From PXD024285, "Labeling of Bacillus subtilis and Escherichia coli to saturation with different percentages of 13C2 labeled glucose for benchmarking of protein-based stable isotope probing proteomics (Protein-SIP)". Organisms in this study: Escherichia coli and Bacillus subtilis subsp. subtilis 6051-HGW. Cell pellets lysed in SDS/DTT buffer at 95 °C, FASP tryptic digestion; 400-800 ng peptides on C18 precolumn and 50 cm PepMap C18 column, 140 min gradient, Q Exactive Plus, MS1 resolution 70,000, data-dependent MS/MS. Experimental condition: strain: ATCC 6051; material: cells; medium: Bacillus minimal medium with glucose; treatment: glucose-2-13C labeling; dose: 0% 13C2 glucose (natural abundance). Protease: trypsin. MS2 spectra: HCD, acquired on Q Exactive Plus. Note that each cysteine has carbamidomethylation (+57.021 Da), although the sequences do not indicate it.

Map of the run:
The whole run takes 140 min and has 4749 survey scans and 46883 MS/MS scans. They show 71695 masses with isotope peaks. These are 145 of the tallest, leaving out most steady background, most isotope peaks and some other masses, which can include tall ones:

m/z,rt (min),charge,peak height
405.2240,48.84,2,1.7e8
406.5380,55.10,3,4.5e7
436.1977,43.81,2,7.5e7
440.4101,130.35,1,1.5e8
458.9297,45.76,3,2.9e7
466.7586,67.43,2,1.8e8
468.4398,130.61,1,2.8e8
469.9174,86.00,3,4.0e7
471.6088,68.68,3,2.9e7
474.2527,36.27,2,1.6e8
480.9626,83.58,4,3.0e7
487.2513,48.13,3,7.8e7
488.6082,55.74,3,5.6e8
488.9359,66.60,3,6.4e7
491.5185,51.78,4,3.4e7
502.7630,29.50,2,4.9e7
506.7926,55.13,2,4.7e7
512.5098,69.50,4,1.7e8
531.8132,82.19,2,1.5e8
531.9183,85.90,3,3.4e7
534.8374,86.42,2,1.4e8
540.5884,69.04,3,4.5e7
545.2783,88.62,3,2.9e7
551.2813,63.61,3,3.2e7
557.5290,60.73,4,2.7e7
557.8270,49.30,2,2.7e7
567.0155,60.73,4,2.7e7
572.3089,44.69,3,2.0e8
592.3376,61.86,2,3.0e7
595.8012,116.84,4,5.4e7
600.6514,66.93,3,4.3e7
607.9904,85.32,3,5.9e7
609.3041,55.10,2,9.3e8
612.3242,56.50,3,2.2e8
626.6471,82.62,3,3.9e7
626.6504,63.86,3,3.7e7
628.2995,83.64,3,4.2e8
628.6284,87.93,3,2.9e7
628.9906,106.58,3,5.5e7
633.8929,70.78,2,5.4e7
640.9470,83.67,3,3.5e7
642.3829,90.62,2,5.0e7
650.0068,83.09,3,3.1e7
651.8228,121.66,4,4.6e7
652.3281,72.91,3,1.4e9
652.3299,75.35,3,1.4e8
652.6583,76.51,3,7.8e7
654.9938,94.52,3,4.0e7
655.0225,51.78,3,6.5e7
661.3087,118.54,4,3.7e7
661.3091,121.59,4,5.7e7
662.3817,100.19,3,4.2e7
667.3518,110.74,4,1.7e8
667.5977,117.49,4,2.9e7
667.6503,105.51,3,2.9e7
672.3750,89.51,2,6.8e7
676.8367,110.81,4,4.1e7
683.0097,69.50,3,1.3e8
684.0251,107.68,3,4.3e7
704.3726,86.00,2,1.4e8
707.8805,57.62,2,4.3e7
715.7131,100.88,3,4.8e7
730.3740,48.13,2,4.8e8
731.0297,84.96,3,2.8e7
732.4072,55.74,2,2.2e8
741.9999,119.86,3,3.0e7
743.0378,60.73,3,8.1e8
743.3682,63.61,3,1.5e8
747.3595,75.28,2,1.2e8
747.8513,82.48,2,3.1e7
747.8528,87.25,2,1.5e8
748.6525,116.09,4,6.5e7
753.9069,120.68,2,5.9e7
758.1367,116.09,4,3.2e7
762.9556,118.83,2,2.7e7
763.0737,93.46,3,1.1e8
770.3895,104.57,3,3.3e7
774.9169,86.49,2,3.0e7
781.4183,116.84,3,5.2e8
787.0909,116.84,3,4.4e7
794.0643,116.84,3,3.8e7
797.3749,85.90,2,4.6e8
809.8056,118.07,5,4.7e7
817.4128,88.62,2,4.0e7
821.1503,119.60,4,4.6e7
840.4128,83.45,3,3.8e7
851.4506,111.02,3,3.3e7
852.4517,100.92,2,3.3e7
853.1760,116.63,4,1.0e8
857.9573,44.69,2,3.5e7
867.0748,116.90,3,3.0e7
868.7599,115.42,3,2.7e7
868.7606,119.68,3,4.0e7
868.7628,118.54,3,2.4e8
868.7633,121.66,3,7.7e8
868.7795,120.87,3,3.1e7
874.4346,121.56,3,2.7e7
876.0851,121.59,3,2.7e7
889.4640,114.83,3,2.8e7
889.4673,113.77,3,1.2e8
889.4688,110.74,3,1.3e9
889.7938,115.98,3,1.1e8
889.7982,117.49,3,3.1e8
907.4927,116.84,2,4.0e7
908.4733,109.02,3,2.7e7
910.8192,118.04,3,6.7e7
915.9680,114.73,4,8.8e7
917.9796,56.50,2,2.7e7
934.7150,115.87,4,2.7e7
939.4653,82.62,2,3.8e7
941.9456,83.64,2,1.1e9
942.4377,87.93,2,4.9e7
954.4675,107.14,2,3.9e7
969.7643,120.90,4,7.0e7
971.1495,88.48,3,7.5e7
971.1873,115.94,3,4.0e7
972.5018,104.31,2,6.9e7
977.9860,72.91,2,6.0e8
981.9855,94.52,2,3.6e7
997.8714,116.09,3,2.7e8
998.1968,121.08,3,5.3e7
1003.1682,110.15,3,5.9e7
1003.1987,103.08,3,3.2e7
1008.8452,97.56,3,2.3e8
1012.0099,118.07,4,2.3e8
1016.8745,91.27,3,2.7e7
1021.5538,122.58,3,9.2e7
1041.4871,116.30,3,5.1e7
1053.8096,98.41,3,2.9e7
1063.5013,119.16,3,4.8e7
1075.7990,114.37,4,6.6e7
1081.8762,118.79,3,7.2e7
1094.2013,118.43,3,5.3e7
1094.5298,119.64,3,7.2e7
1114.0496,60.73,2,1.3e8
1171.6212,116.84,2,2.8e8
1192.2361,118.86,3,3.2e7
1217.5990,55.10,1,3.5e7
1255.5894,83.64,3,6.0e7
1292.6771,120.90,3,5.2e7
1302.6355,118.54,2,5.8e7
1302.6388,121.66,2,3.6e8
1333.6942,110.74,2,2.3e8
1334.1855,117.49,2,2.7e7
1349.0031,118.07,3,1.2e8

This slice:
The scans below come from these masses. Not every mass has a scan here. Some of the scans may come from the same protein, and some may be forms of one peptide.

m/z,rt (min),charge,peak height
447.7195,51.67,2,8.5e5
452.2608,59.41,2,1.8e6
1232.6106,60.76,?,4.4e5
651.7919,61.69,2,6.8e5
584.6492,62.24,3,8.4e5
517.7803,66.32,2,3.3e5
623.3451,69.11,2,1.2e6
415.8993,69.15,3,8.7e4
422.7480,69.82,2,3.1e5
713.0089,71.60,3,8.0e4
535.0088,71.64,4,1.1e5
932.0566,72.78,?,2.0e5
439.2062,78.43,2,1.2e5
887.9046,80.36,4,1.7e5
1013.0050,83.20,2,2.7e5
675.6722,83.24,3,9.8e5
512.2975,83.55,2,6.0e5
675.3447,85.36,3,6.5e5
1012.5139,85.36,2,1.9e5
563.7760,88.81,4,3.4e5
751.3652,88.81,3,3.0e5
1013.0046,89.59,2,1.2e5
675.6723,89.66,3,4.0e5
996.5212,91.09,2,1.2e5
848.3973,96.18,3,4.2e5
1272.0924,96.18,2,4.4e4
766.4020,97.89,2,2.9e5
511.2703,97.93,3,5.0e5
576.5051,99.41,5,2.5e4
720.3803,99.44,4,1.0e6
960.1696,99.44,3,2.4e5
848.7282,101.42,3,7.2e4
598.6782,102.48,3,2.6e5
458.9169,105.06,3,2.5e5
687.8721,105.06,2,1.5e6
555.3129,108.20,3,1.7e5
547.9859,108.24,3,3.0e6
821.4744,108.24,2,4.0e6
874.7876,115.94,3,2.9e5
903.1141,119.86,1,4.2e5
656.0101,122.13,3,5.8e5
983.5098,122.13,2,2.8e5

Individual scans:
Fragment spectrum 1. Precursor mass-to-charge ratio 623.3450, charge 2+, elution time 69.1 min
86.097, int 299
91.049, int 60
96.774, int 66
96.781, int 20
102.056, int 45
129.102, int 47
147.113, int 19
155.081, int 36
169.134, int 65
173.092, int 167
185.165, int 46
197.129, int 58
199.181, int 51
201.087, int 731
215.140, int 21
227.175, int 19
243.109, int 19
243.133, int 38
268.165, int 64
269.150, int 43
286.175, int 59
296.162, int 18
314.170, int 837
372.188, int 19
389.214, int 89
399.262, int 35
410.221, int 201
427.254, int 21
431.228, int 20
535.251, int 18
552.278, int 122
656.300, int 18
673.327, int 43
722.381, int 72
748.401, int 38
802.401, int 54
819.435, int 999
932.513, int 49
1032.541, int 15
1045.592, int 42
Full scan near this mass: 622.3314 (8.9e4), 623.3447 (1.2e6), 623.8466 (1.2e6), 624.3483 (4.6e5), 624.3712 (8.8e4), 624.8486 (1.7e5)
Annotation:
- 86.097: imm. L/I
- 102.056: imm. E
- 129.102: y1-H2O
- 147.113: y1
- 169.134: int. PV-CO
- 173.092: a2
- 197.129: int. PV
- 199.181: int. LL-CO
- 201.087: b2
- 215.140: int. EL-CO
- 227.175: int. LL
- 243.109: int. NQ
- 243.133: int. EL
- 268.165: int. PVA
- 286.175: a3
- 296.162: b3-H2O
- 314.170: b3
- 372.188: y3-NH3
- 389.214: y3
- 399.262: a4
- 410.221: y7 2+
- 427.254: b4
- 431.228: int. PVAY
- 535.251: y4-NH3
- 552.278: y4
- 673.327: int. PVAYNQ
- 722.381: y6
- 802.401: y7-NH3
- 819.435: y7
- 932.513: y8
- 1045.592: y9
Possible peptides:
1) AELLPVAYNQK [very strong, 99%]

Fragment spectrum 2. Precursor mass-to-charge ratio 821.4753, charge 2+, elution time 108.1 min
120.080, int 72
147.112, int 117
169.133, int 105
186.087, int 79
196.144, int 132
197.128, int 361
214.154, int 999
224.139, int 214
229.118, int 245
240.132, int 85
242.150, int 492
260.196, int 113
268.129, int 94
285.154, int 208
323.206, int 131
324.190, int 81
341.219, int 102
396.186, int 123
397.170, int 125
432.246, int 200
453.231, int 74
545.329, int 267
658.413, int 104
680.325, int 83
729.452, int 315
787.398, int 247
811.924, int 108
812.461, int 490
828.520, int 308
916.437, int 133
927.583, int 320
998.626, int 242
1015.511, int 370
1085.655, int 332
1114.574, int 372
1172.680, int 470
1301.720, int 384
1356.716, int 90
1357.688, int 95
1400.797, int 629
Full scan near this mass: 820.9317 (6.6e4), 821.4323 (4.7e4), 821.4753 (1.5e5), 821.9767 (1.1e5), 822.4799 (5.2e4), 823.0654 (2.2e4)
Annotation:
- 147.112: y1
- 214.154: a2
- 224.139: b2-H2O
- 229.118: int. VE
- 242.150: b2
- 260.196: y2
- 323.206: b3-H2O
- 324.190: b3-NH3
- 341.219: b3
- 432.246: y4
- 453.231: b4-NH3
- 545.329: y5
- 658.413: y6
- 729.452: y7
- 812.461: precursor-H2O 2+
- 828.520: y8
- 927.583: y9
- 998.626: y10
- 1085.655: y11
- 1172.680: y12
- 1301.720: y13
- 1400.797: y14
Possible peptides:
1) QIVESSAVVAILGDLK [very strong, 99%]
Likely interfering peptide: QGVEIVVESTGFFTK/2 at m/z 820.93, with b2 186.087, b3 285.154, y7 787.398, y8 916.437, y9 1015.511, y10 1114.574

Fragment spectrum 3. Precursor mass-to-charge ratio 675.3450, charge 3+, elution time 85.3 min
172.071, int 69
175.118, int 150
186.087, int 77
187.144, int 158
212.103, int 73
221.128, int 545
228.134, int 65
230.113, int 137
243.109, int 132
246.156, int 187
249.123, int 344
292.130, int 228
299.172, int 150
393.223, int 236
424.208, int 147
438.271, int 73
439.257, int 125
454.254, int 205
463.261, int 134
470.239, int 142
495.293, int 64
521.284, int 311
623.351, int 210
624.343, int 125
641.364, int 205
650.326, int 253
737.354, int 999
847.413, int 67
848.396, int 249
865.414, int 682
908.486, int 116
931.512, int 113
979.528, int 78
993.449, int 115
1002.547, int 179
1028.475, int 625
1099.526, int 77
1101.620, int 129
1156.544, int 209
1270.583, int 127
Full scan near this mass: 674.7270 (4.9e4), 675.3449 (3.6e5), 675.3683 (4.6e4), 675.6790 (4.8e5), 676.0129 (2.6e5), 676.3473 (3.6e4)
Annotation:
- 172.071: int. NG
- 175.118: y1
- 186.087: int. GQ
- 212.103: b2-H2O
- 228.134: int. IN
- 230.113: b2
- 243.109: int. NGA
- 246.156: y2
- 292.130: int. YQ
- 299.172: int. LGQ
- 393.223: y3
- 424.208: y7-H2O 2+
- 438.271: b4-H2O
- 439.257: b4-NH3
- 495.293: b5-H2O
- 521.284: y4
- 623.351: b6-H2O
- 624.343: b6-NH3
- 641.364: b6
- 650.326: y5
- 737.354: y6
- 847.413: y7-H2O
- 848.396: y7-NH3
- 865.414: y7
- 908.486: b9-NH3
- 979.528: b10-NH3
- 1028.475: y8
- 1099.526: y9
- 1156.544: y10
- 1270.583: y11
Possible peptides:
1) QTLLGQINGAYQSEQFAR [very strong, 99%]

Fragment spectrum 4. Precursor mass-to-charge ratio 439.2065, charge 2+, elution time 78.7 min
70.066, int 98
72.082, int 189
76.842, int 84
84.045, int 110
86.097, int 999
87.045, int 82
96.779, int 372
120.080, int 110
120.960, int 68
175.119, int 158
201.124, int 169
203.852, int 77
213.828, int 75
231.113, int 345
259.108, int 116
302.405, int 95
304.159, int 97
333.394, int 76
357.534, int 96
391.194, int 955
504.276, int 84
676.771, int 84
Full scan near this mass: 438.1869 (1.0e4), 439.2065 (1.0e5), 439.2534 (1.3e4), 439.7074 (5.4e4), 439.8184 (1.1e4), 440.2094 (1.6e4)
Annotation:
- 84.045: a1
- 86.097: imm. L/I
- 120.080: imm. F
- 175.119: y1
- 201.124: int. IS
- 231.113: a2
- 259.108: b2
- 304.159: y2
- 391.194: y3
- 504.276: y4
Possible peptides:
1) [-17.0265]-QFDISER [very strong, 99%]

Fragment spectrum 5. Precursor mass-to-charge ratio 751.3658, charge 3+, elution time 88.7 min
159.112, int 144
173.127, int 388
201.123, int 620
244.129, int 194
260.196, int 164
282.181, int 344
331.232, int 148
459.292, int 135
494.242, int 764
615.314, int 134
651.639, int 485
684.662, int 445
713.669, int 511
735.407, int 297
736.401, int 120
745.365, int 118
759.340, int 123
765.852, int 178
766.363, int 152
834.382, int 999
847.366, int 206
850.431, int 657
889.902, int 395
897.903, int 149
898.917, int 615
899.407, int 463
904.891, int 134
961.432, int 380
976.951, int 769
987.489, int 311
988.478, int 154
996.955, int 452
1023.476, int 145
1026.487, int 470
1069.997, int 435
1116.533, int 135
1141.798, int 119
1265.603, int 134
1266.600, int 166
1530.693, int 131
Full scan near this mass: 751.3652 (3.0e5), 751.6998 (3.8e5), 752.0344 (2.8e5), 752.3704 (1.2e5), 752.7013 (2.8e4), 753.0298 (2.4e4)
Annotation:
- 173.127: a2
- 201.123: b2
- 244.129: int. SVG
- 260.196: y2
- 282.181: b3-H2O
- 331.232: y3
- 459.292: y4
- 494.242: y8 2+
- 615.314: y10 2+
- 651.639: y17 3+
- 684.662: y18 3+
- 713.669: y19 3+
- 735.407: y6
- 745.365: precursor-H2O 3+
- 759.340: b14 2+
- 765.852: y13 2+
- 834.382: y14 2+
- 850.431: y7
- 889.902: y15-H2O 2+
- 898.917: y15 2+
- 961.432: b17 2+
- 976.951: y17 2+
- 987.489: y8
- 996.955: b18 2+
- 1023.476: b10
- 1026.487: y18 2+
- 1069.997: y19 2+
- 1116.533: y9
- 1265.603: b12
- 1266.600: b12 M+1
- 1530.693: y13
Possible peptides:
1) LSVGVEHADDLEHDFEQALK [very strong, 99%]

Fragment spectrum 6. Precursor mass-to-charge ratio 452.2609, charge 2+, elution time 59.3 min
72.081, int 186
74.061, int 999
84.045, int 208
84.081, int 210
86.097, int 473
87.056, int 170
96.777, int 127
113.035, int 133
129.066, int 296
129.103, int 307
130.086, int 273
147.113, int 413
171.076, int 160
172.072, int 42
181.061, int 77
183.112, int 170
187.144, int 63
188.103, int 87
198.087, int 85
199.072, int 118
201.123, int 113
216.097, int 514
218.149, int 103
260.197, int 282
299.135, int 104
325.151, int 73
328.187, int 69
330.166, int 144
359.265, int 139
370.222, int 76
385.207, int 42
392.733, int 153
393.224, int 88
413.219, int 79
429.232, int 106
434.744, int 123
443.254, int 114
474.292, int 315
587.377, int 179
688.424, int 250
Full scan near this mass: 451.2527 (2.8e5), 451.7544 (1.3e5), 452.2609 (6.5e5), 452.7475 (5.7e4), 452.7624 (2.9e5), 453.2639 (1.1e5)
Annotation:
- 72.081: imm. V
- 74.061: a1
- 84.081: imm. K-NH3
- 86.097: imm. L/I
- 87.056: imm. N
- 129.103: y1-H2O
- 130.086: y1-NH3
- 147.113: y1
- 188.103: a2
- 198.087: b2-H2O
- 199.072: b2-NH3
- 216.097: b2
- 260.197: y2
- 299.135: b3-H2O
- 328.187: int. LDV
- 330.166: int. TLD
- 359.265: y3
- 392.733: y7-H2O 2+
- 393.224: y7-NH3 2+
- 429.232: int. TLDV
- 443.254: precursor-H2O 2+
- 474.292: y4
- 587.377: y5
- 688.424: y6
Possible peptides:
1) TNTLDVLK [very strong, 99%]

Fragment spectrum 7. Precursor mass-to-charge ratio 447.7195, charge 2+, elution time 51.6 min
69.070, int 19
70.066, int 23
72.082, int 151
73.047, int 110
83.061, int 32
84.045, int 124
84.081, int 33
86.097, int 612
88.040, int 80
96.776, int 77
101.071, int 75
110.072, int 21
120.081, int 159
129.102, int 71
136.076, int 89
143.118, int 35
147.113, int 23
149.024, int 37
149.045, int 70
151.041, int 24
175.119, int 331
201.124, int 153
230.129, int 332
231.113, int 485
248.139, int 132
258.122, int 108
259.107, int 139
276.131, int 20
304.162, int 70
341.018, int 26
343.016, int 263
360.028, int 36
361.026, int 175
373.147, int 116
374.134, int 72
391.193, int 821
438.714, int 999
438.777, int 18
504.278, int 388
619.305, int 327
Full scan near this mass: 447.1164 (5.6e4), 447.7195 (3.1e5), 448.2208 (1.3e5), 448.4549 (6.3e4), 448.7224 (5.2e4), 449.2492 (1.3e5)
Relative to scan 4, the neutral mass is about 17.03 Da heavier. The peaks in common include scan 4's y1, y2, y3 and y4. Moved by the same mass: scan 4's b2 to 276.131.
Annotation:
- 84.045: imm. E-H2O
- 86.097: imm. L/I
- 88.040: imm. D
- 101.071: a1
- 120.081: imm. F
- 175.119: y1
- 201.124: int. IS
- 248.139: a2
- 258.122: b2-H2O
- 259.107: b2-NH3
- 276.131: b2
- 304.162: y2
- 373.147: b3-H2O
- 374.134: b3-NH3
- 391.193: y3
- 438.714: precursor-H2O 2+
- 504.278: y4
- 619.305: y5
Possible peptides:
1) QFDISER [very strong, 99%]

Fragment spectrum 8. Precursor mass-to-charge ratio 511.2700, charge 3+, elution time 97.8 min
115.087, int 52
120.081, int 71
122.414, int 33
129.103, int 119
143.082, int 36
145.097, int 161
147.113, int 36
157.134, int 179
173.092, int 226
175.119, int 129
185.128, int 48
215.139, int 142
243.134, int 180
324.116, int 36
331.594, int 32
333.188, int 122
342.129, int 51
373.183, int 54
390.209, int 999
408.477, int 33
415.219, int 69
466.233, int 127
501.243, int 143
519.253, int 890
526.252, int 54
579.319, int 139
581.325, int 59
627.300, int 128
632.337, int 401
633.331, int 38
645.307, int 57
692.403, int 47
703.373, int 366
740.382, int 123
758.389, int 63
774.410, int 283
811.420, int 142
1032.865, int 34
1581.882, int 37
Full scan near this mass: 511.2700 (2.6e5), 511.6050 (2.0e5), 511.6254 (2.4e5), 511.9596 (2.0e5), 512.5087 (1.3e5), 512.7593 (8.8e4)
Annotation:
- 115.087: int. AA-CO
- 143.082: int. AA
- 145.097: a2
- 157.134: int. AL-CO
- 173.092: b2
- 175.119: y1
- 185.128: int. AL
- 215.139: int. TI
- 243.134: int. LE
- 333.188: y3
- 373.183: y4-NH3
- 390.209: y4
- 415.219: b4
- 501.243: y5-H2O
- 519.253: y5
- 526.252: b5-H2O
- 627.300: b6-H2O
- 632.337: y6
- 645.307: b6
- 703.373: y7
- 740.382: b7-H2O
- 758.389: b7
- 774.410: y8
- 811.420: b8-H2O
Possible peptides:
1) TALEETIAALEGGTR [very strong, 99%]

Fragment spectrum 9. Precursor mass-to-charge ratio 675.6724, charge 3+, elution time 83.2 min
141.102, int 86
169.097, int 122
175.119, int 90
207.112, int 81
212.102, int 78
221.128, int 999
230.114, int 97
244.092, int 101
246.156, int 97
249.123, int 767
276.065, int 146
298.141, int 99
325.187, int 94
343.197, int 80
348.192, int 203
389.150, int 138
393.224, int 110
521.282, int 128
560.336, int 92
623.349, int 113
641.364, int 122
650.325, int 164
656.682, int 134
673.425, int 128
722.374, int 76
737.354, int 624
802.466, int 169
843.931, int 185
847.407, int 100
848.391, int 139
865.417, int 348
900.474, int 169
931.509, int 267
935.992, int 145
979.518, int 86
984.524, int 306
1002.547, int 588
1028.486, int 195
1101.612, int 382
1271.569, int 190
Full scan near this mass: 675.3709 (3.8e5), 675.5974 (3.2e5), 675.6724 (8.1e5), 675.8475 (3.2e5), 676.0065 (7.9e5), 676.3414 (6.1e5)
Relative to scan 3, this peptide measures about 0.98 Da heavier. Shared peaks include scan 3's y1, y2, y3, y4, y5, y6, y7 and y8. Moved by the same mass: that scan's y11 to 1271.569.
Annotation:
- 175.119: y1
- 212.102: b2-H2O
- 230.114: b2
- 244.092: int. N[+0.9840]GA
- 246.156: y2
- 325.187: b3-H2O
- 343.197: b3
- 393.224: y3
- 521.282: y4
- 623.349: b6-H2O
- 641.364: b6
- 650.325: y5
- 737.354: y6
- 847.407: y7-H2O
- 848.391: y7-NH3
- 865.417: y7
- 979.518: b10-H2O
- 1028.486: y8
- 1271.569: y11
Possible peptides:
1) QTLLGQIN[+0.9840]GAYQSEQFAR [strong, 95%]

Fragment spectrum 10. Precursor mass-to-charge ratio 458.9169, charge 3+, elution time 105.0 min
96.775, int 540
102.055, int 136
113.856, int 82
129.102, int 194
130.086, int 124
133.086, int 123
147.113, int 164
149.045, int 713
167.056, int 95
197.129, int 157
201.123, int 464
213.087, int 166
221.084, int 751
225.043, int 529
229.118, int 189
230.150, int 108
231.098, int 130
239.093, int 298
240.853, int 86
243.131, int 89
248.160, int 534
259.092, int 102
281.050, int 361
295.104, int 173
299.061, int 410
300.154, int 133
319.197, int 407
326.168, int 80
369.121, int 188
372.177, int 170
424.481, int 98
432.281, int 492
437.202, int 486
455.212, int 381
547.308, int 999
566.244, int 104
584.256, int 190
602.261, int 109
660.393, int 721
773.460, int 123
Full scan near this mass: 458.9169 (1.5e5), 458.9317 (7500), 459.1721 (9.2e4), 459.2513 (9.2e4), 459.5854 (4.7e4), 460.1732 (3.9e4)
Annotation:
- 102.055: a1
- 129.102: y1-H2O
- 130.086: y1-NH3
- 147.113: y1
- 201.123: int. LD-CO
- 229.118: int. LD
- 230.150: y2-H2O
- 231.098: a2
- 243.131: int. EL
- 248.160: y2
- 259.092: b2
- 300.154: int. DLA
- 319.197: y3
- 372.177: b3
- 432.281: y4
- 455.212: b4-H2O
- 547.308: y5
- 584.256: b5-H2O
- 602.261: b5
- 660.393: y6
Possible peptides:
1) EELTELLDLATK [very strong, 99%]

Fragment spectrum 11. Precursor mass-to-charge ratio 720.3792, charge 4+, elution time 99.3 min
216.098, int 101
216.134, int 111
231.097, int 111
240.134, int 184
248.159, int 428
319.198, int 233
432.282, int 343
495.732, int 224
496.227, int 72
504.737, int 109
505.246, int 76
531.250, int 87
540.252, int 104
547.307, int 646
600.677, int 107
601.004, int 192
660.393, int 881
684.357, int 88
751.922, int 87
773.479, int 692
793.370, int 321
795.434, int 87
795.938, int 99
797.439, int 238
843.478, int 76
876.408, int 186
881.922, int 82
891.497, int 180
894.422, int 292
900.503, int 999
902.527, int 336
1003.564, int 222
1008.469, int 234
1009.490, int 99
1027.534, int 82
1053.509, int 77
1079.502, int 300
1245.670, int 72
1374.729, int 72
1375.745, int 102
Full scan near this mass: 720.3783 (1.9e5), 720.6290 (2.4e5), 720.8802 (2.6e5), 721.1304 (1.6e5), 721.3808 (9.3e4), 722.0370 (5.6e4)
Compared with scan 10, the neutral mass is about 1503.76 Da heavier. The peaks in common include scan 10's y2, y3, y4, y5 and y6.
Annotation:
- 216.098: int. TN
- 216.134: int. SK
- 231.097: int. TE
- 240.134: b3-H2O
- 248.159: y2
- 319.198: y3
- 432.282: y4
- 495.732: b9-H2O 2+
- 496.227: b9-NH3 2+
- 504.737: b9 2+
- 531.250: b10-H2O 2+
- 540.252: b10 2+
- 547.307: y5
- 600.677: y16 3+
- 660.393: y6
- 684.357: int. PISKEE
- 751.922: y13 2+
- 773.479: y7
- 793.370: b7
- 795.434: y14 2+
- 795.938: y14 2+ M+1
- 843.478: y15-NH3 2+
- 876.408: b8-H2O
- 881.922: b16 2+
- 891.497: y16-H2O 2+
- 894.422: b8
- 900.503: y16 2+
- 902.527: y8
- 1003.564: y9
- 1008.469: b9
- 1053.509: b19 2+
- 1079.502: b10
- 1245.670: y11
- 1374.729: y12
Possible peptides:
1) ASVKEYDTNAPISKEELTELLDLATK [very strong, 99%]

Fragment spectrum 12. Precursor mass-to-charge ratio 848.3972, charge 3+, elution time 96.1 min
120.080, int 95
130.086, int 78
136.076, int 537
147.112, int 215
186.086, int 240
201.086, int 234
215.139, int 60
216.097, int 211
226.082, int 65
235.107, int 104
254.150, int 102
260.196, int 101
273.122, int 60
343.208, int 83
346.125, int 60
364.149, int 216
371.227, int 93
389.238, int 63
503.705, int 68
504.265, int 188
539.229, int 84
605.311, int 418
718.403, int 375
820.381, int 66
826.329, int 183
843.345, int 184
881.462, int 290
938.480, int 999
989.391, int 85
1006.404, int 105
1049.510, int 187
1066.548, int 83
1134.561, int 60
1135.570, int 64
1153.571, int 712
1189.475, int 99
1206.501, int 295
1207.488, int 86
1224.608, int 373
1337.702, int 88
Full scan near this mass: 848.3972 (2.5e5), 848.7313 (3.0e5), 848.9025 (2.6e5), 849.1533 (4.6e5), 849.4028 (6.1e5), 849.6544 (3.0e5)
Annotation:
- 130.086: y1-NH3
- 136.076: imm. Y
- 147.112: y1
- 186.086: b2
- 201.086: int. AE
- 215.139: int. IT
- 216.097: int. SQ
- 235.107: int. YA
- 260.196: y2
- 346.125: int. TDE
- 364.149: int. YAE
- 371.227: y3-H2O
- 389.238: y3
- 504.265: y4
- 605.311: y5
- 718.403: y6
- 826.329: b8-NH3
- 843.345: b8
- 881.462: y7
- 938.480: y8
- 989.391: b9-NH3
- 1006.404: b9
- 1049.510: y9-NH3
- 1066.548: y9
- 1135.570: y10-H2O
- 1153.571: y10
- 1189.475: b11-NH3
- 1206.501: b11
- 1224.608: y11
- 1337.702: y12
Possible peptides:
1) ANENGEEVYAELASQGYITDEIK [very strong, 99%]

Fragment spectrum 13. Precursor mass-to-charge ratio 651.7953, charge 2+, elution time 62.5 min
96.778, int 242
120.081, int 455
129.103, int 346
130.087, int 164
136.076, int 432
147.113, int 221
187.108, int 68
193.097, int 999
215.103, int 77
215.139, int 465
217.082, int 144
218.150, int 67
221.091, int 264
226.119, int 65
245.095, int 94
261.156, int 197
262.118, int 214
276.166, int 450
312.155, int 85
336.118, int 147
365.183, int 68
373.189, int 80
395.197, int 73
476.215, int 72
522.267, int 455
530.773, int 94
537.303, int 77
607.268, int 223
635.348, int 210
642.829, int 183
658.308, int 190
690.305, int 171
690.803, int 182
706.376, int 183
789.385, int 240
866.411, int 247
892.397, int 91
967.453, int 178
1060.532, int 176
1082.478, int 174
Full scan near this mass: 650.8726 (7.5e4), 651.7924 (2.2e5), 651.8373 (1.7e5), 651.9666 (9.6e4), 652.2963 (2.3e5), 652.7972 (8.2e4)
Annotation:
- 120.081: imm. F
- 129.103: y1-H2O
- 130.087: y1-NH3
- 136.076: imm. Y
- 147.113: y1
- 193.097: a2
- 217.082: int. DT
- 221.091: b2
- 261.156: y2
- 262.118: int. FN
- 336.118: b3
- 522.267: y5
- 635.348: y6
- 706.376: y7
- 866.411: y8
- 967.453: y9
- 1082.478: y10
Possible peptides:
1) GYDTCAIGGFNK [very strong, 99%]

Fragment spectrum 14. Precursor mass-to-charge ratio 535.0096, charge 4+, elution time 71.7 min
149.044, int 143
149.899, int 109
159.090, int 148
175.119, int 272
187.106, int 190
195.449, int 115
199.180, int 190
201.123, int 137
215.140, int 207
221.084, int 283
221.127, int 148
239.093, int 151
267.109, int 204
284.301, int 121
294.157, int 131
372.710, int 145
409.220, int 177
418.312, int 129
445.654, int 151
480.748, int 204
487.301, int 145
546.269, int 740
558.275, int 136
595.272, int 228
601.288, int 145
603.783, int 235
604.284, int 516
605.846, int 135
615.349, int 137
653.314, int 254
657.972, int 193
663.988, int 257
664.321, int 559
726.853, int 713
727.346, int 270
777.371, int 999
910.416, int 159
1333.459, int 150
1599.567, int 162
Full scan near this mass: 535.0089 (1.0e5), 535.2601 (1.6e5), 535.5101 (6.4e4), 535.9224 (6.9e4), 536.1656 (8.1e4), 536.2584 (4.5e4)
Annotation:
- 175.119: y1
- 267.109: int. EH
- 372.710: y6 2+
- 480.748: y8 2+
- 546.269: y9 2+
- 595.272: y10-NH3 2+
- 603.783: y10 2+
- 653.314: y11 2+
- 663.988: y17 3+
- 664.321: y17 3+ M+1
- 726.853: y12 2+
- 777.371: y13 2+
- 910.416: y15 2+
Possible peptides:
1) FGIEHTFVDMTDRNEVAR [very strong, 99%]

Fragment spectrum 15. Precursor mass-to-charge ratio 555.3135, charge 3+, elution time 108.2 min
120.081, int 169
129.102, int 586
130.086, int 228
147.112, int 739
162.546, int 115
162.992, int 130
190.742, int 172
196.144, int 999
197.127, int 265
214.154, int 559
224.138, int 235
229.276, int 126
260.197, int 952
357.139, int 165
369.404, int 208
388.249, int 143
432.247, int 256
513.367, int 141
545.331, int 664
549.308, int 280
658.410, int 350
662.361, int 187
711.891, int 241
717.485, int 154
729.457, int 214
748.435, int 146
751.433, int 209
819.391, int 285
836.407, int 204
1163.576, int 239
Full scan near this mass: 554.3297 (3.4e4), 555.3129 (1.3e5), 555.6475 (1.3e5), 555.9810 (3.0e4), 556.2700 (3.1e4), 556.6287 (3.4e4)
Against scan 2, the neutral mass is about 21.98 Da heavier. Shared peaks include that scan's y1, y2, y4, y5, y6 and y7.
Annotation:
- 129.102: y1-H2O
- 130.086: y1-NH3
- 147.112: y1
- 214.154: a2
- 224.138: b2-H2O
- 260.197: y2
- 432.247: y4
- 545.331: y5
- 549.308: precursor-H2O 3+
- 658.410: y6
- 662.361: y13 2+
- 711.891: y14 2+
- 729.457: y7
- 819.391: b8-NH3
- 836.407: b8
Possible peptides:
1) QIVESSAVVAILGDLK and a sodium ion in place of a proton (+21.982 Da), position not fixed by the fragments [strong, 90%]

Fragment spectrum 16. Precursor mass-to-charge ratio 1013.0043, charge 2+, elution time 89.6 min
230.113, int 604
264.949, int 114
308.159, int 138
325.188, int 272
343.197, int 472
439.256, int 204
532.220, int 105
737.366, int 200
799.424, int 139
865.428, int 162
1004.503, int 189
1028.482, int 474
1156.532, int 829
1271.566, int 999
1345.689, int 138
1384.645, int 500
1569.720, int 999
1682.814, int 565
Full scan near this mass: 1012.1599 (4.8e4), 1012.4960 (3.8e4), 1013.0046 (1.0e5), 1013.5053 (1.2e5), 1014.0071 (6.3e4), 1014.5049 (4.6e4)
The same neutral mass as scan 9, in a different charge state, but 6 min later. Recurring here: that scan's b2, b3, y6, y7, y8 and y11.
Annotation:
- 230.113: b2
- 325.188: b3-H2O
- 343.197: b3
- 439.256: b4-NH3
- 737.366: y6
- 865.428: y7
- 1004.503: precursor-NH3 2+
- 1028.482: y8
- 1156.532: y10
- 1271.566: y11
- 1384.645: y12
- 1569.720: y14
- 1682.814: y15
Possible peptides:
1) QTLLGQIN[+0.9840]GAYQSEQFAR [very strong, 99%]

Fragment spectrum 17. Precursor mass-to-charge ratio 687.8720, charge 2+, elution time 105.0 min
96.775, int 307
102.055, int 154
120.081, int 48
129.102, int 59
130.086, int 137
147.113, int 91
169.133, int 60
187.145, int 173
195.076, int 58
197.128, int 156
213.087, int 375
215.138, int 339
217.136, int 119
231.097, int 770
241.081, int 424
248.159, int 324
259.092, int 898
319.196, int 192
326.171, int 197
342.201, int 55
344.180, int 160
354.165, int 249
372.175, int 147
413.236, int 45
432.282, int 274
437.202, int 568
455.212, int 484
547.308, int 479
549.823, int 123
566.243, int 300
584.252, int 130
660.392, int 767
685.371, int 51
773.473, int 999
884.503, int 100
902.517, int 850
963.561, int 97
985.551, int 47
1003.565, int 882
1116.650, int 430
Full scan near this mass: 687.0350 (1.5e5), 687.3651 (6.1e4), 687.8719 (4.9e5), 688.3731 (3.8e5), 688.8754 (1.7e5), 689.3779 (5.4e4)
Same neutral mass as scan 10, in a different charge state and at about the same time. Recurring here: that scan's b2, b3, y1, y2, y3, y4, y5 and y6.
Annotation:
- 102.055: a1
- 129.102: y1-H2O
- 130.086: y1-NH3
- 147.113: y1
- 187.145: int. LT-CO
- 197.128: int. LT-H2O
- 215.138: int. LT
- 231.097: a2
- 241.081: b2-H2O
- 248.159: y2
- 259.092: b2
- 319.196: y3
- 342.201: int. LLD
- 344.180: a3
- 354.165: b3-H2O
- 372.175: b3
- 413.236: int. LDLA
- 432.282: y4
- 455.212: b4-H2O
- 547.308: y5
- 549.823: y10-H2O 2+
- 584.252: b5-H2O
- 660.392: y6
- 773.473: y7
- 884.503: y8-H2O
- 902.517: y8
- 985.551: y9-H2O
- 1003.565: y9
- 1116.650: y10
Possible peptides:
1) EELTELLDLATK [very strong, 99%]

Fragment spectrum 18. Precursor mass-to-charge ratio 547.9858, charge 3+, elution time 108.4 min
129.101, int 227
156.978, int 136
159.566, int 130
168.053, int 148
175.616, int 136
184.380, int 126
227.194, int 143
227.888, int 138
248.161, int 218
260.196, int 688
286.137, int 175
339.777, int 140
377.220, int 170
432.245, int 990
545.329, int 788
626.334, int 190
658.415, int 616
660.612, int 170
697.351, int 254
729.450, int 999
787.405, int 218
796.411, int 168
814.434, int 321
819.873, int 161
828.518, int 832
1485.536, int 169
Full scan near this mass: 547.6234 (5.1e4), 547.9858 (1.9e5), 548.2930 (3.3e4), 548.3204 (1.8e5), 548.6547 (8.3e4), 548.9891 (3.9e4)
Same neutral mass as scan 2, at another charge and at about the same time. The peaks in common include scan 2's y2, y4, y5, y6, y7 and y8.
Annotation:
- 129.101: y1-H2O
- 260.196: y2
- 286.137: int. LGD
- 432.245: y4
- 545.329: y5
- 658.415: y6
- 697.351: b7-H2O
- 729.450: y7
- 814.434: b8
- 828.518: y8
Possible peptides:
1) QIVESSAVVAILGDLK [strong, 90%]

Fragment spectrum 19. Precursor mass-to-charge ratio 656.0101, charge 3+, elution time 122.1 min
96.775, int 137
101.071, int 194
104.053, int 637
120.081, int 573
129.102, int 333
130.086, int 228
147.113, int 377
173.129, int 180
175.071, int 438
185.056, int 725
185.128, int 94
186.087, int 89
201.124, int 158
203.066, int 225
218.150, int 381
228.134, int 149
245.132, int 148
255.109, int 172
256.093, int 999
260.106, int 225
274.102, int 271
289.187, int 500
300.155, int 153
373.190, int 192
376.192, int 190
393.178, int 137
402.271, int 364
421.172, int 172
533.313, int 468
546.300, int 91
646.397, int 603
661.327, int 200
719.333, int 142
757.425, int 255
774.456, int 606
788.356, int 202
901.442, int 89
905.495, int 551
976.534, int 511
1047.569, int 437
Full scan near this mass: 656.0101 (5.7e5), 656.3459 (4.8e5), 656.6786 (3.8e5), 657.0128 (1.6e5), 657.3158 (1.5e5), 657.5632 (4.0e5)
Annotation:
- 101.071: imm. Q
- 104.053: imm. M
- 120.081: imm. F
- 129.102: y1-H2O
- 130.086: y1-NH3
- 147.113: y1
- 175.071: a2
- 185.056: b2-H2O
- 185.128: int. LA
- 186.087: int. NA
- 201.124: y2-NH3
- 203.066: b2
- 218.150: y2
- 228.134: int. LN
- 245.132: int. LM
- 256.093: b3-H2O
- 260.106: int. MQ
- 274.102: b3
- 289.187: y3
- 373.190: int. MQL
- 393.178: a4
- 402.271: y4
- 421.172: b4
- 533.313: y5
- 646.397: y6
- 719.333: b7
- 757.425: y7-NH3
- 774.456: y7
- 788.356: b8-H2O
- 901.442: b9-H2O
- 905.495: y8
- 976.534: y9
- 1047.569: y10
Possible peptides:
1) DSAFLNASLAAMQLMIAAK [very strong, 99%]

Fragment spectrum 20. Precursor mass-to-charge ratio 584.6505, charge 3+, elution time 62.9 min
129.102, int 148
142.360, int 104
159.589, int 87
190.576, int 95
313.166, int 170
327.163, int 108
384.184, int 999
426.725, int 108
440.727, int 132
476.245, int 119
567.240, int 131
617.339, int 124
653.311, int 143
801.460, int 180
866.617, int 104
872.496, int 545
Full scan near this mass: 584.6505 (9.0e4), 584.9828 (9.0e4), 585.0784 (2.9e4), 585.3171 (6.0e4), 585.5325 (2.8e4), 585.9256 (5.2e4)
Annotation: nothing assigned
Possible peptides: unassigned

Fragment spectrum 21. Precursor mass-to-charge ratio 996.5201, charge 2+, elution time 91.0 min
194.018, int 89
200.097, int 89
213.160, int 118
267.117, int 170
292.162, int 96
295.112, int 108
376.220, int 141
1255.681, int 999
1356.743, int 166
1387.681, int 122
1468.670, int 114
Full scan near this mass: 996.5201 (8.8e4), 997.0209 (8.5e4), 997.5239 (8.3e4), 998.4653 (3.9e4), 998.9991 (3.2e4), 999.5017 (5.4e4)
Annotation:
- 213.160: b2
- 267.117: int. YM-CO
- 295.112: int. YM
- 376.220: b3
- 1255.681: y12
- 1356.743: y13
Possible peptides:
1) VIYMETPSNPTLGITDIK [weak, 60%]

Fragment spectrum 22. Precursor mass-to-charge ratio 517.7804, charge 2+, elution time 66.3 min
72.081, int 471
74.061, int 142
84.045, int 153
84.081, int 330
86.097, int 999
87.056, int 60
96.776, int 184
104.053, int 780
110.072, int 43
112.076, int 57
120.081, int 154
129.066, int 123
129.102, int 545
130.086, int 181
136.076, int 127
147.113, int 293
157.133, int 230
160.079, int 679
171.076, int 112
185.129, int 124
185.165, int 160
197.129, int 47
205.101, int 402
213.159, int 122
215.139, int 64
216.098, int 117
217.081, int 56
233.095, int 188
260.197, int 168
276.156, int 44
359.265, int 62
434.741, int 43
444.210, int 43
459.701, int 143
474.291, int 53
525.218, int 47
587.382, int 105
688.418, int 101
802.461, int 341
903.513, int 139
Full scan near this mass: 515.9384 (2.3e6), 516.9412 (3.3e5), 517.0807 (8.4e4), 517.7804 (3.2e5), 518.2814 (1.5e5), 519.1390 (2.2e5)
Against scan 6, the neutral mass is about 131.04 Da heavier. Shared peaks include that scan's y1, y2, y3, y4, y5 and y6.
Annotation:
- 72.081: imm. V
- 74.061: imm. T
- 84.081: imm. K-NH3
- 86.097: imm. L/I
- 87.056: imm. N
- 104.053: imm. M
- 129.102: y1-H2O
- 130.086: y1-NH3
- 147.113: y1
- 185.165: int. VL-CO
- 197.129: int. TL-H2O
- 205.101: a2
- 213.159: int. VL
- 215.139: int. TL
- 216.098: int. TN
- 233.095: b2
- 260.197: y2
- 359.265: y3
- 444.210: int. NTLD
- 474.291: y4
- 587.382: y5
- 688.418: y6
- 802.461: y7
- 903.513: y8
Possible peptides:
1) MTNTLDVLK [very strong, 99%]

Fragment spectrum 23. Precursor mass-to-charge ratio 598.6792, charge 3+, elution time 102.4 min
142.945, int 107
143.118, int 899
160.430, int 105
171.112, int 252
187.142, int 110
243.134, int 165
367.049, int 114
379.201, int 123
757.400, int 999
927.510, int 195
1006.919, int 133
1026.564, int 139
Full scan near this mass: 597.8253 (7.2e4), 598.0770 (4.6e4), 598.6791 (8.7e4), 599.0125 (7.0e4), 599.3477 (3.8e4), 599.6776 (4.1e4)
Annotation:
- 143.118: a2
- 171.112: b2
- 243.134: int. EL
- 379.201: y6 2+
- 757.400: y6
- 927.510: y8
- 1026.564: y9
Possible peptides:
1) AVELLELVGIPMPEKR [strong, 90%]

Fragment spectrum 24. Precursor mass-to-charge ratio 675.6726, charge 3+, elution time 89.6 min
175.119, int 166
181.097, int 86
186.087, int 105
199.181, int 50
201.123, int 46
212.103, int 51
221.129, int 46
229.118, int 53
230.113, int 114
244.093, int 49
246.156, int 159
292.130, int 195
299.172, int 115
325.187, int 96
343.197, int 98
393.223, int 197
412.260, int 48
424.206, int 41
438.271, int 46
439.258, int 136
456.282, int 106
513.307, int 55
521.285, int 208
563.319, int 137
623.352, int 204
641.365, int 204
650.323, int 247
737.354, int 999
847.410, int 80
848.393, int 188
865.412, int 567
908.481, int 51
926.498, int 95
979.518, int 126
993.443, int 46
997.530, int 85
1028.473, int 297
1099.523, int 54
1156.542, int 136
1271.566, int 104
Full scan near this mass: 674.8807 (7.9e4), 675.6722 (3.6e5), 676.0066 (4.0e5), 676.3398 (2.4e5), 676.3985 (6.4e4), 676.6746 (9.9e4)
The same precursor as scan 9, but 6 min later. Shared peaks include that scan's y2, y3, y4, y5, y6, y7, y8 and y11.
Annotation:
- 175.119: y1
- 186.087: int. GQ
- 201.123: int. IN[+0.9840]-CO
- 212.103: b2-H2O
- 229.118: int. IN[+0.9840]
- 230.113: b2
- 244.093: int. N[+0.9840]GA
- 246.156: y2
- 292.130: int. YQ
- 299.172: int. LGQ
- 325.187: b3-H2O
- 343.197: b3
- 393.223: y3
- 424.206: y7-H2O 2+
- 438.271: b4-H2O
- 439.258: b4-NH3
- 456.282: b4
- 513.307: b5
- 521.285: y4
- 623.352: b6-H2O
- 641.365: b6
- 650.323: y5
- 737.354: y6
- 847.410: y7-H2O
- 848.393: y7-NH3
- 865.412: y7
- 908.481: b9-H2O
- 926.498: b9
- 979.518: b10-H2O
- 997.530: b10
- 1028.473: y8
- 1099.523: y9
- 1156.542: y10
- 1271.566: y11
Possible peptides:
1) QTLLGQIN[+0.9840]GAYQSEQFAR [very strong, 99%]

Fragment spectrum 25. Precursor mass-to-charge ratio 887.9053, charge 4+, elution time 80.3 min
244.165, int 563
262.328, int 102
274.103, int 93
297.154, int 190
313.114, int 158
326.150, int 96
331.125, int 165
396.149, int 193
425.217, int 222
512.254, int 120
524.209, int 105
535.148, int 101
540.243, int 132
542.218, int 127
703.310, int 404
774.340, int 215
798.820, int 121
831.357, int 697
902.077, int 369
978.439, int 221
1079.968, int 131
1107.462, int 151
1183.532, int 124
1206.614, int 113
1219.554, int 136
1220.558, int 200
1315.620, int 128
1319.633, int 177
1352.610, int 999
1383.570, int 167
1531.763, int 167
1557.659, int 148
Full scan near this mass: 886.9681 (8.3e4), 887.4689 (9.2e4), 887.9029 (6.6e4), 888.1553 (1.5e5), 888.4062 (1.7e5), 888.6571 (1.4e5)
Annotation:
- 274.103: b3
- 313.114: b4-H2O
- 331.125: b4
- 425.217: y3
- 540.243: y4
- 542.218: b7-H2O
- 703.310: y5
- 774.340: y6
- 831.357: y7
- 902.077: y23 3+
- 978.439: y8
- 1107.462: y9
- 1183.532: y20 2+
- 1352.610: y23 2+
- 1383.570: y11
- 1557.659: y13
Possible peptides:
1) TDGGTGAVSVPIQHASTFHQSSFEEFGAYDYSR [strong, 90%]

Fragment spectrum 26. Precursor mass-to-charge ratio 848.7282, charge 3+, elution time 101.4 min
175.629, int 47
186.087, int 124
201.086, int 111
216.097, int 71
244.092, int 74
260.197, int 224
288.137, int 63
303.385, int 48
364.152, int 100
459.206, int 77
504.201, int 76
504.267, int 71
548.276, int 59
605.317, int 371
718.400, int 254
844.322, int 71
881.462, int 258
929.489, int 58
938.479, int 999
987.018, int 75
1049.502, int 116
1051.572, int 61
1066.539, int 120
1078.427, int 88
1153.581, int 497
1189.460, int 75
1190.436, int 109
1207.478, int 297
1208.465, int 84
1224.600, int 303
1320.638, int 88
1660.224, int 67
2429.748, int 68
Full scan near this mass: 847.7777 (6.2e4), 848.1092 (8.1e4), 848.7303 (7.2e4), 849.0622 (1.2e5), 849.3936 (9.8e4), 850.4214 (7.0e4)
Against scan 12, the neutral mass is about 0.99 Da heavier. Recurring here: scan 12's y4, y5, y6, y7, y8, y9, y10 and y11. Moved by the same mass: scan 12's b8 to 844.322, b11 to 1207.478.
Annotation:
- 186.087: b2
- 201.086: int. AE
- 216.097: int. SQ
- 244.092: int. NE
- 260.197: y2
- 364.152: int. YAE
- 459.206: int. ITDE
- 504.267: y4
- 605.317: y5
- 718.400: y6
- 844.322: b8
- 881.462: y7
- 938.479: y8
- 1049.502: y9-NH3
- 1066.539: y9
- 1078.427: b10
- 1153.581: y10
- 1189.460: b11-H2O
- 1190.436: b11-NH3
- 1207.478: b11
- 1224.600: y11
Possible peptides:
1) ANEN[+0.9840]GEEVYAELASQGYITDEIK [strong, 90%]

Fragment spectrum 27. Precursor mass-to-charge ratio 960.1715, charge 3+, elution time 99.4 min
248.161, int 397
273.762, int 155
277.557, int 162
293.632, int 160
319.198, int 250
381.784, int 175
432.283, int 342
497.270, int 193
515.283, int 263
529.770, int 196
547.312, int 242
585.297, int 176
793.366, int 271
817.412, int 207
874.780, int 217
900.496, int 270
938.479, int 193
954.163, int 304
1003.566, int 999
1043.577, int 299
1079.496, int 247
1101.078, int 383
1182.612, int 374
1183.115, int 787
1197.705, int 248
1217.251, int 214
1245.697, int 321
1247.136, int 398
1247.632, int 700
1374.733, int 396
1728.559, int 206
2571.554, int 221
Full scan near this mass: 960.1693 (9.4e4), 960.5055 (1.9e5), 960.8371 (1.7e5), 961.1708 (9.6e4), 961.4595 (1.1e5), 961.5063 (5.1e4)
Same neutral mass as scan 11, at another charge and at about the same time. Recurring here: scan 11's y2, y3, y4, y5, y9, y11, y12 and y16 2+.
Annotation:
- 248.161: y2
- 319.198: y3
- 432.283: y4
- 497.270: b5-H2O
- 515.283: b5
- 547.312: y5
- 793.366: b7
- 817.412: b15 2+
- 900.496: y16 2+
- 938.479: b17 2+
- 954.163: precursor-H2O 3+
- 1003.566: y9
- 1043.577: y19 2+
- 1079.496: b10
- 1101.078: y20 2+
- 1182.612: y21 2+
- 1183.115: y21 2+ M+1
- 1245.697: y11
- 1247.136: y22 2+
- 1247.632: y22 2+ M+1
- 1374.733: y12
Possible peptides:
1) ASVKEYDTNAPISKEELTELLDLATK [strong, 90%]

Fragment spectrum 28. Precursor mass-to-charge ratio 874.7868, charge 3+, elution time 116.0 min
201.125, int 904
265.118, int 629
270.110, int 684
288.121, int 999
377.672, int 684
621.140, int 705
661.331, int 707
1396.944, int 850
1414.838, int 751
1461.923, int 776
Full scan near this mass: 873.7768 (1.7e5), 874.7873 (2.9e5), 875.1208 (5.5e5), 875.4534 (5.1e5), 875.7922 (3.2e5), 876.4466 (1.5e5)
Annotation:
- 201.125: b2
- 661.331: y5
Possible peptides:
1) SLTNELHTSYTHRPKVPFFYGK [weak, 45%]

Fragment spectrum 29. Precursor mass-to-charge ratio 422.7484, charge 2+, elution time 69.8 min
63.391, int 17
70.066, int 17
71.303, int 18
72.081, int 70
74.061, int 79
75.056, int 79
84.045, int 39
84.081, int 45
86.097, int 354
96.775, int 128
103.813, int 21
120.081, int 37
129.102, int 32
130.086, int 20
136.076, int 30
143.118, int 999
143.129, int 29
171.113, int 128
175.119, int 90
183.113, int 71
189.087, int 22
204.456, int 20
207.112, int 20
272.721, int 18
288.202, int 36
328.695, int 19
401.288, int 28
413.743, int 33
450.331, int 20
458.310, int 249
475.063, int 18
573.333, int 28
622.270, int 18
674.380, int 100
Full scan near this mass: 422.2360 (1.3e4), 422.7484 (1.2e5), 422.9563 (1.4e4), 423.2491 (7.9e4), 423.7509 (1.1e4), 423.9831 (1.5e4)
Annotation:
- 74.061: imm. T
- 86.097: imm. L/I
- 143.118: a2
- 171.113: b2
- 175.119: y1
- 288.202: y2
- 328.695: y6-H2O 2+
- 401.288: y3
- 413.743: precursor-H2O 2+
- 458.310: y4
- 573.333: y5
- 674.380: y6
Possible peptides:
1) GITDGLLR [very strong, 98%]

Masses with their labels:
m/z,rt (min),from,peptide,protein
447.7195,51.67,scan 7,QFDISER,yodC
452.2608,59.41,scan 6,TNTLDVLK,yodC
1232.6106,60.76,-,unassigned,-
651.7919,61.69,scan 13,GYDTCAIGGFNK,yodC
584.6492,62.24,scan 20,unassigned,-
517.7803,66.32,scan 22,MTNTLDVLK,yodC
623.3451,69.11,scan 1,AELLPVAYNQK,yodC
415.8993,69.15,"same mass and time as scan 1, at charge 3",AELLPVAYNQK,yodC
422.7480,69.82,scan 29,GITDGLLR,metC (or a close relative)
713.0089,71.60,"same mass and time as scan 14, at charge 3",FGIEHTFVDMTDRNEVAR,metC
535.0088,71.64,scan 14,FGIEHTFVDMTDRNEVAR,metC
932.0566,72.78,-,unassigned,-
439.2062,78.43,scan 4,[-17.0265]-QFDISER,yodC
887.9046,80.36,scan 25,TDGGTGAVSVPIQHASTFHQSSFEEFGAYDYSR,metC
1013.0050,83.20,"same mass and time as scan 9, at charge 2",QTLLGQIN[+0.9840]GAYQSEQFAR,yodC
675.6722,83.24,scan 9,QTLLGQIN[+0.9840]GAYQSEQFAR,yodC
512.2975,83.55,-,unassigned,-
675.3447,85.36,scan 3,QTLLGQINGAYQSEQFAR,yodC
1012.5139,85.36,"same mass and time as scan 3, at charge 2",QTLLGQINGAYQSEQFAR,yodC
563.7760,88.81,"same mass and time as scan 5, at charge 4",LSVGVEHADDLEHDFEQALK,metC
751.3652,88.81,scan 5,LSVGVEHADDLEHDFEQALK,metC
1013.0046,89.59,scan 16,QTLLGQIN[+0.9840]GAYQSEQFAR,yodC
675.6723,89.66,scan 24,QTLLGQIN[+0.9840]GAYQSEQFAR,yodC
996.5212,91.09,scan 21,VIYMETPSNPTLGITDIK (uncertain),"metC, if the peptide is right"
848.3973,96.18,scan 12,ANENGEEVYAELASQGYITDEIK,yodC
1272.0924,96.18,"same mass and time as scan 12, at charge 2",ANENGEEVYAELASQGYITDEIK,yodC
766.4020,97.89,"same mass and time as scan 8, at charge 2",TALEETIAALEGGTR,metC
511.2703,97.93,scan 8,TALEETIAALEGGTR,metC
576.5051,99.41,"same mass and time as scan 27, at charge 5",ASVKEYDTNAPISKEELTELLDLATK,yodC
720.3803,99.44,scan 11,ASVKEYDTNAPISKEELTELLDLATK,yodC
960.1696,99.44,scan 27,ASVKEYDTNAPISKEELTELLDLATK,yodC
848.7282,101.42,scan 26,ANEN[+0.9840]GEEVYAELASQGYITDEIK,yodC
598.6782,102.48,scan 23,AVELLELVGIPMPEKR,oppD
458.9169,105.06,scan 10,EELTELLDLATK,yodC
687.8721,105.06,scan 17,EELTELLDLATK,yodC
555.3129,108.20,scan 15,"QIVESSAVVAILGDLK and a sodium ion in place of a proton (+21.982 Da), position not fixed by the fragments",yodC
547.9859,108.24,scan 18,QIVESSAVVAILGDLK,yodC
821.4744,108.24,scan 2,QIVESSAVVAILGDLK,yodC
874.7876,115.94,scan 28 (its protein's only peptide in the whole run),SLTNELHTSYTHRPKVPFFYGK (only a guess),"asnH, if the peptide is right (rests on one peptide)"
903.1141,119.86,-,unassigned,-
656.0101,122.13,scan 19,DSAFLNASLAAMQLMIAAK,yodC
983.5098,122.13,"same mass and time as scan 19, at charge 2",DSAFLNASLAAMQLMIAAK,yodC

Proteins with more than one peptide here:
- Scans 1, 2, 3, 4, 6, 7, 9, 10, 11, 12, 13, 15, 16, 17, 18, 19, 22, 24, 26 and 27: 11 peptides of Putative NAD(P)H nitroreductase YodC (yodC, P81102). These scans cover residues 1-9, 12-37, 59-145, 148-159 and 165-171 of its 202 residues.
- Scans 5, 8, 14, 25 and 29: 5 peptides of Cystathionine beta-lyase MetC (metC, O31632). These scans cover residues 19-51, 58-72, 117-134 and 355-382 of its 390 residues. 1 of the peptides could also come from a close relative. Scan 21 may belong here too.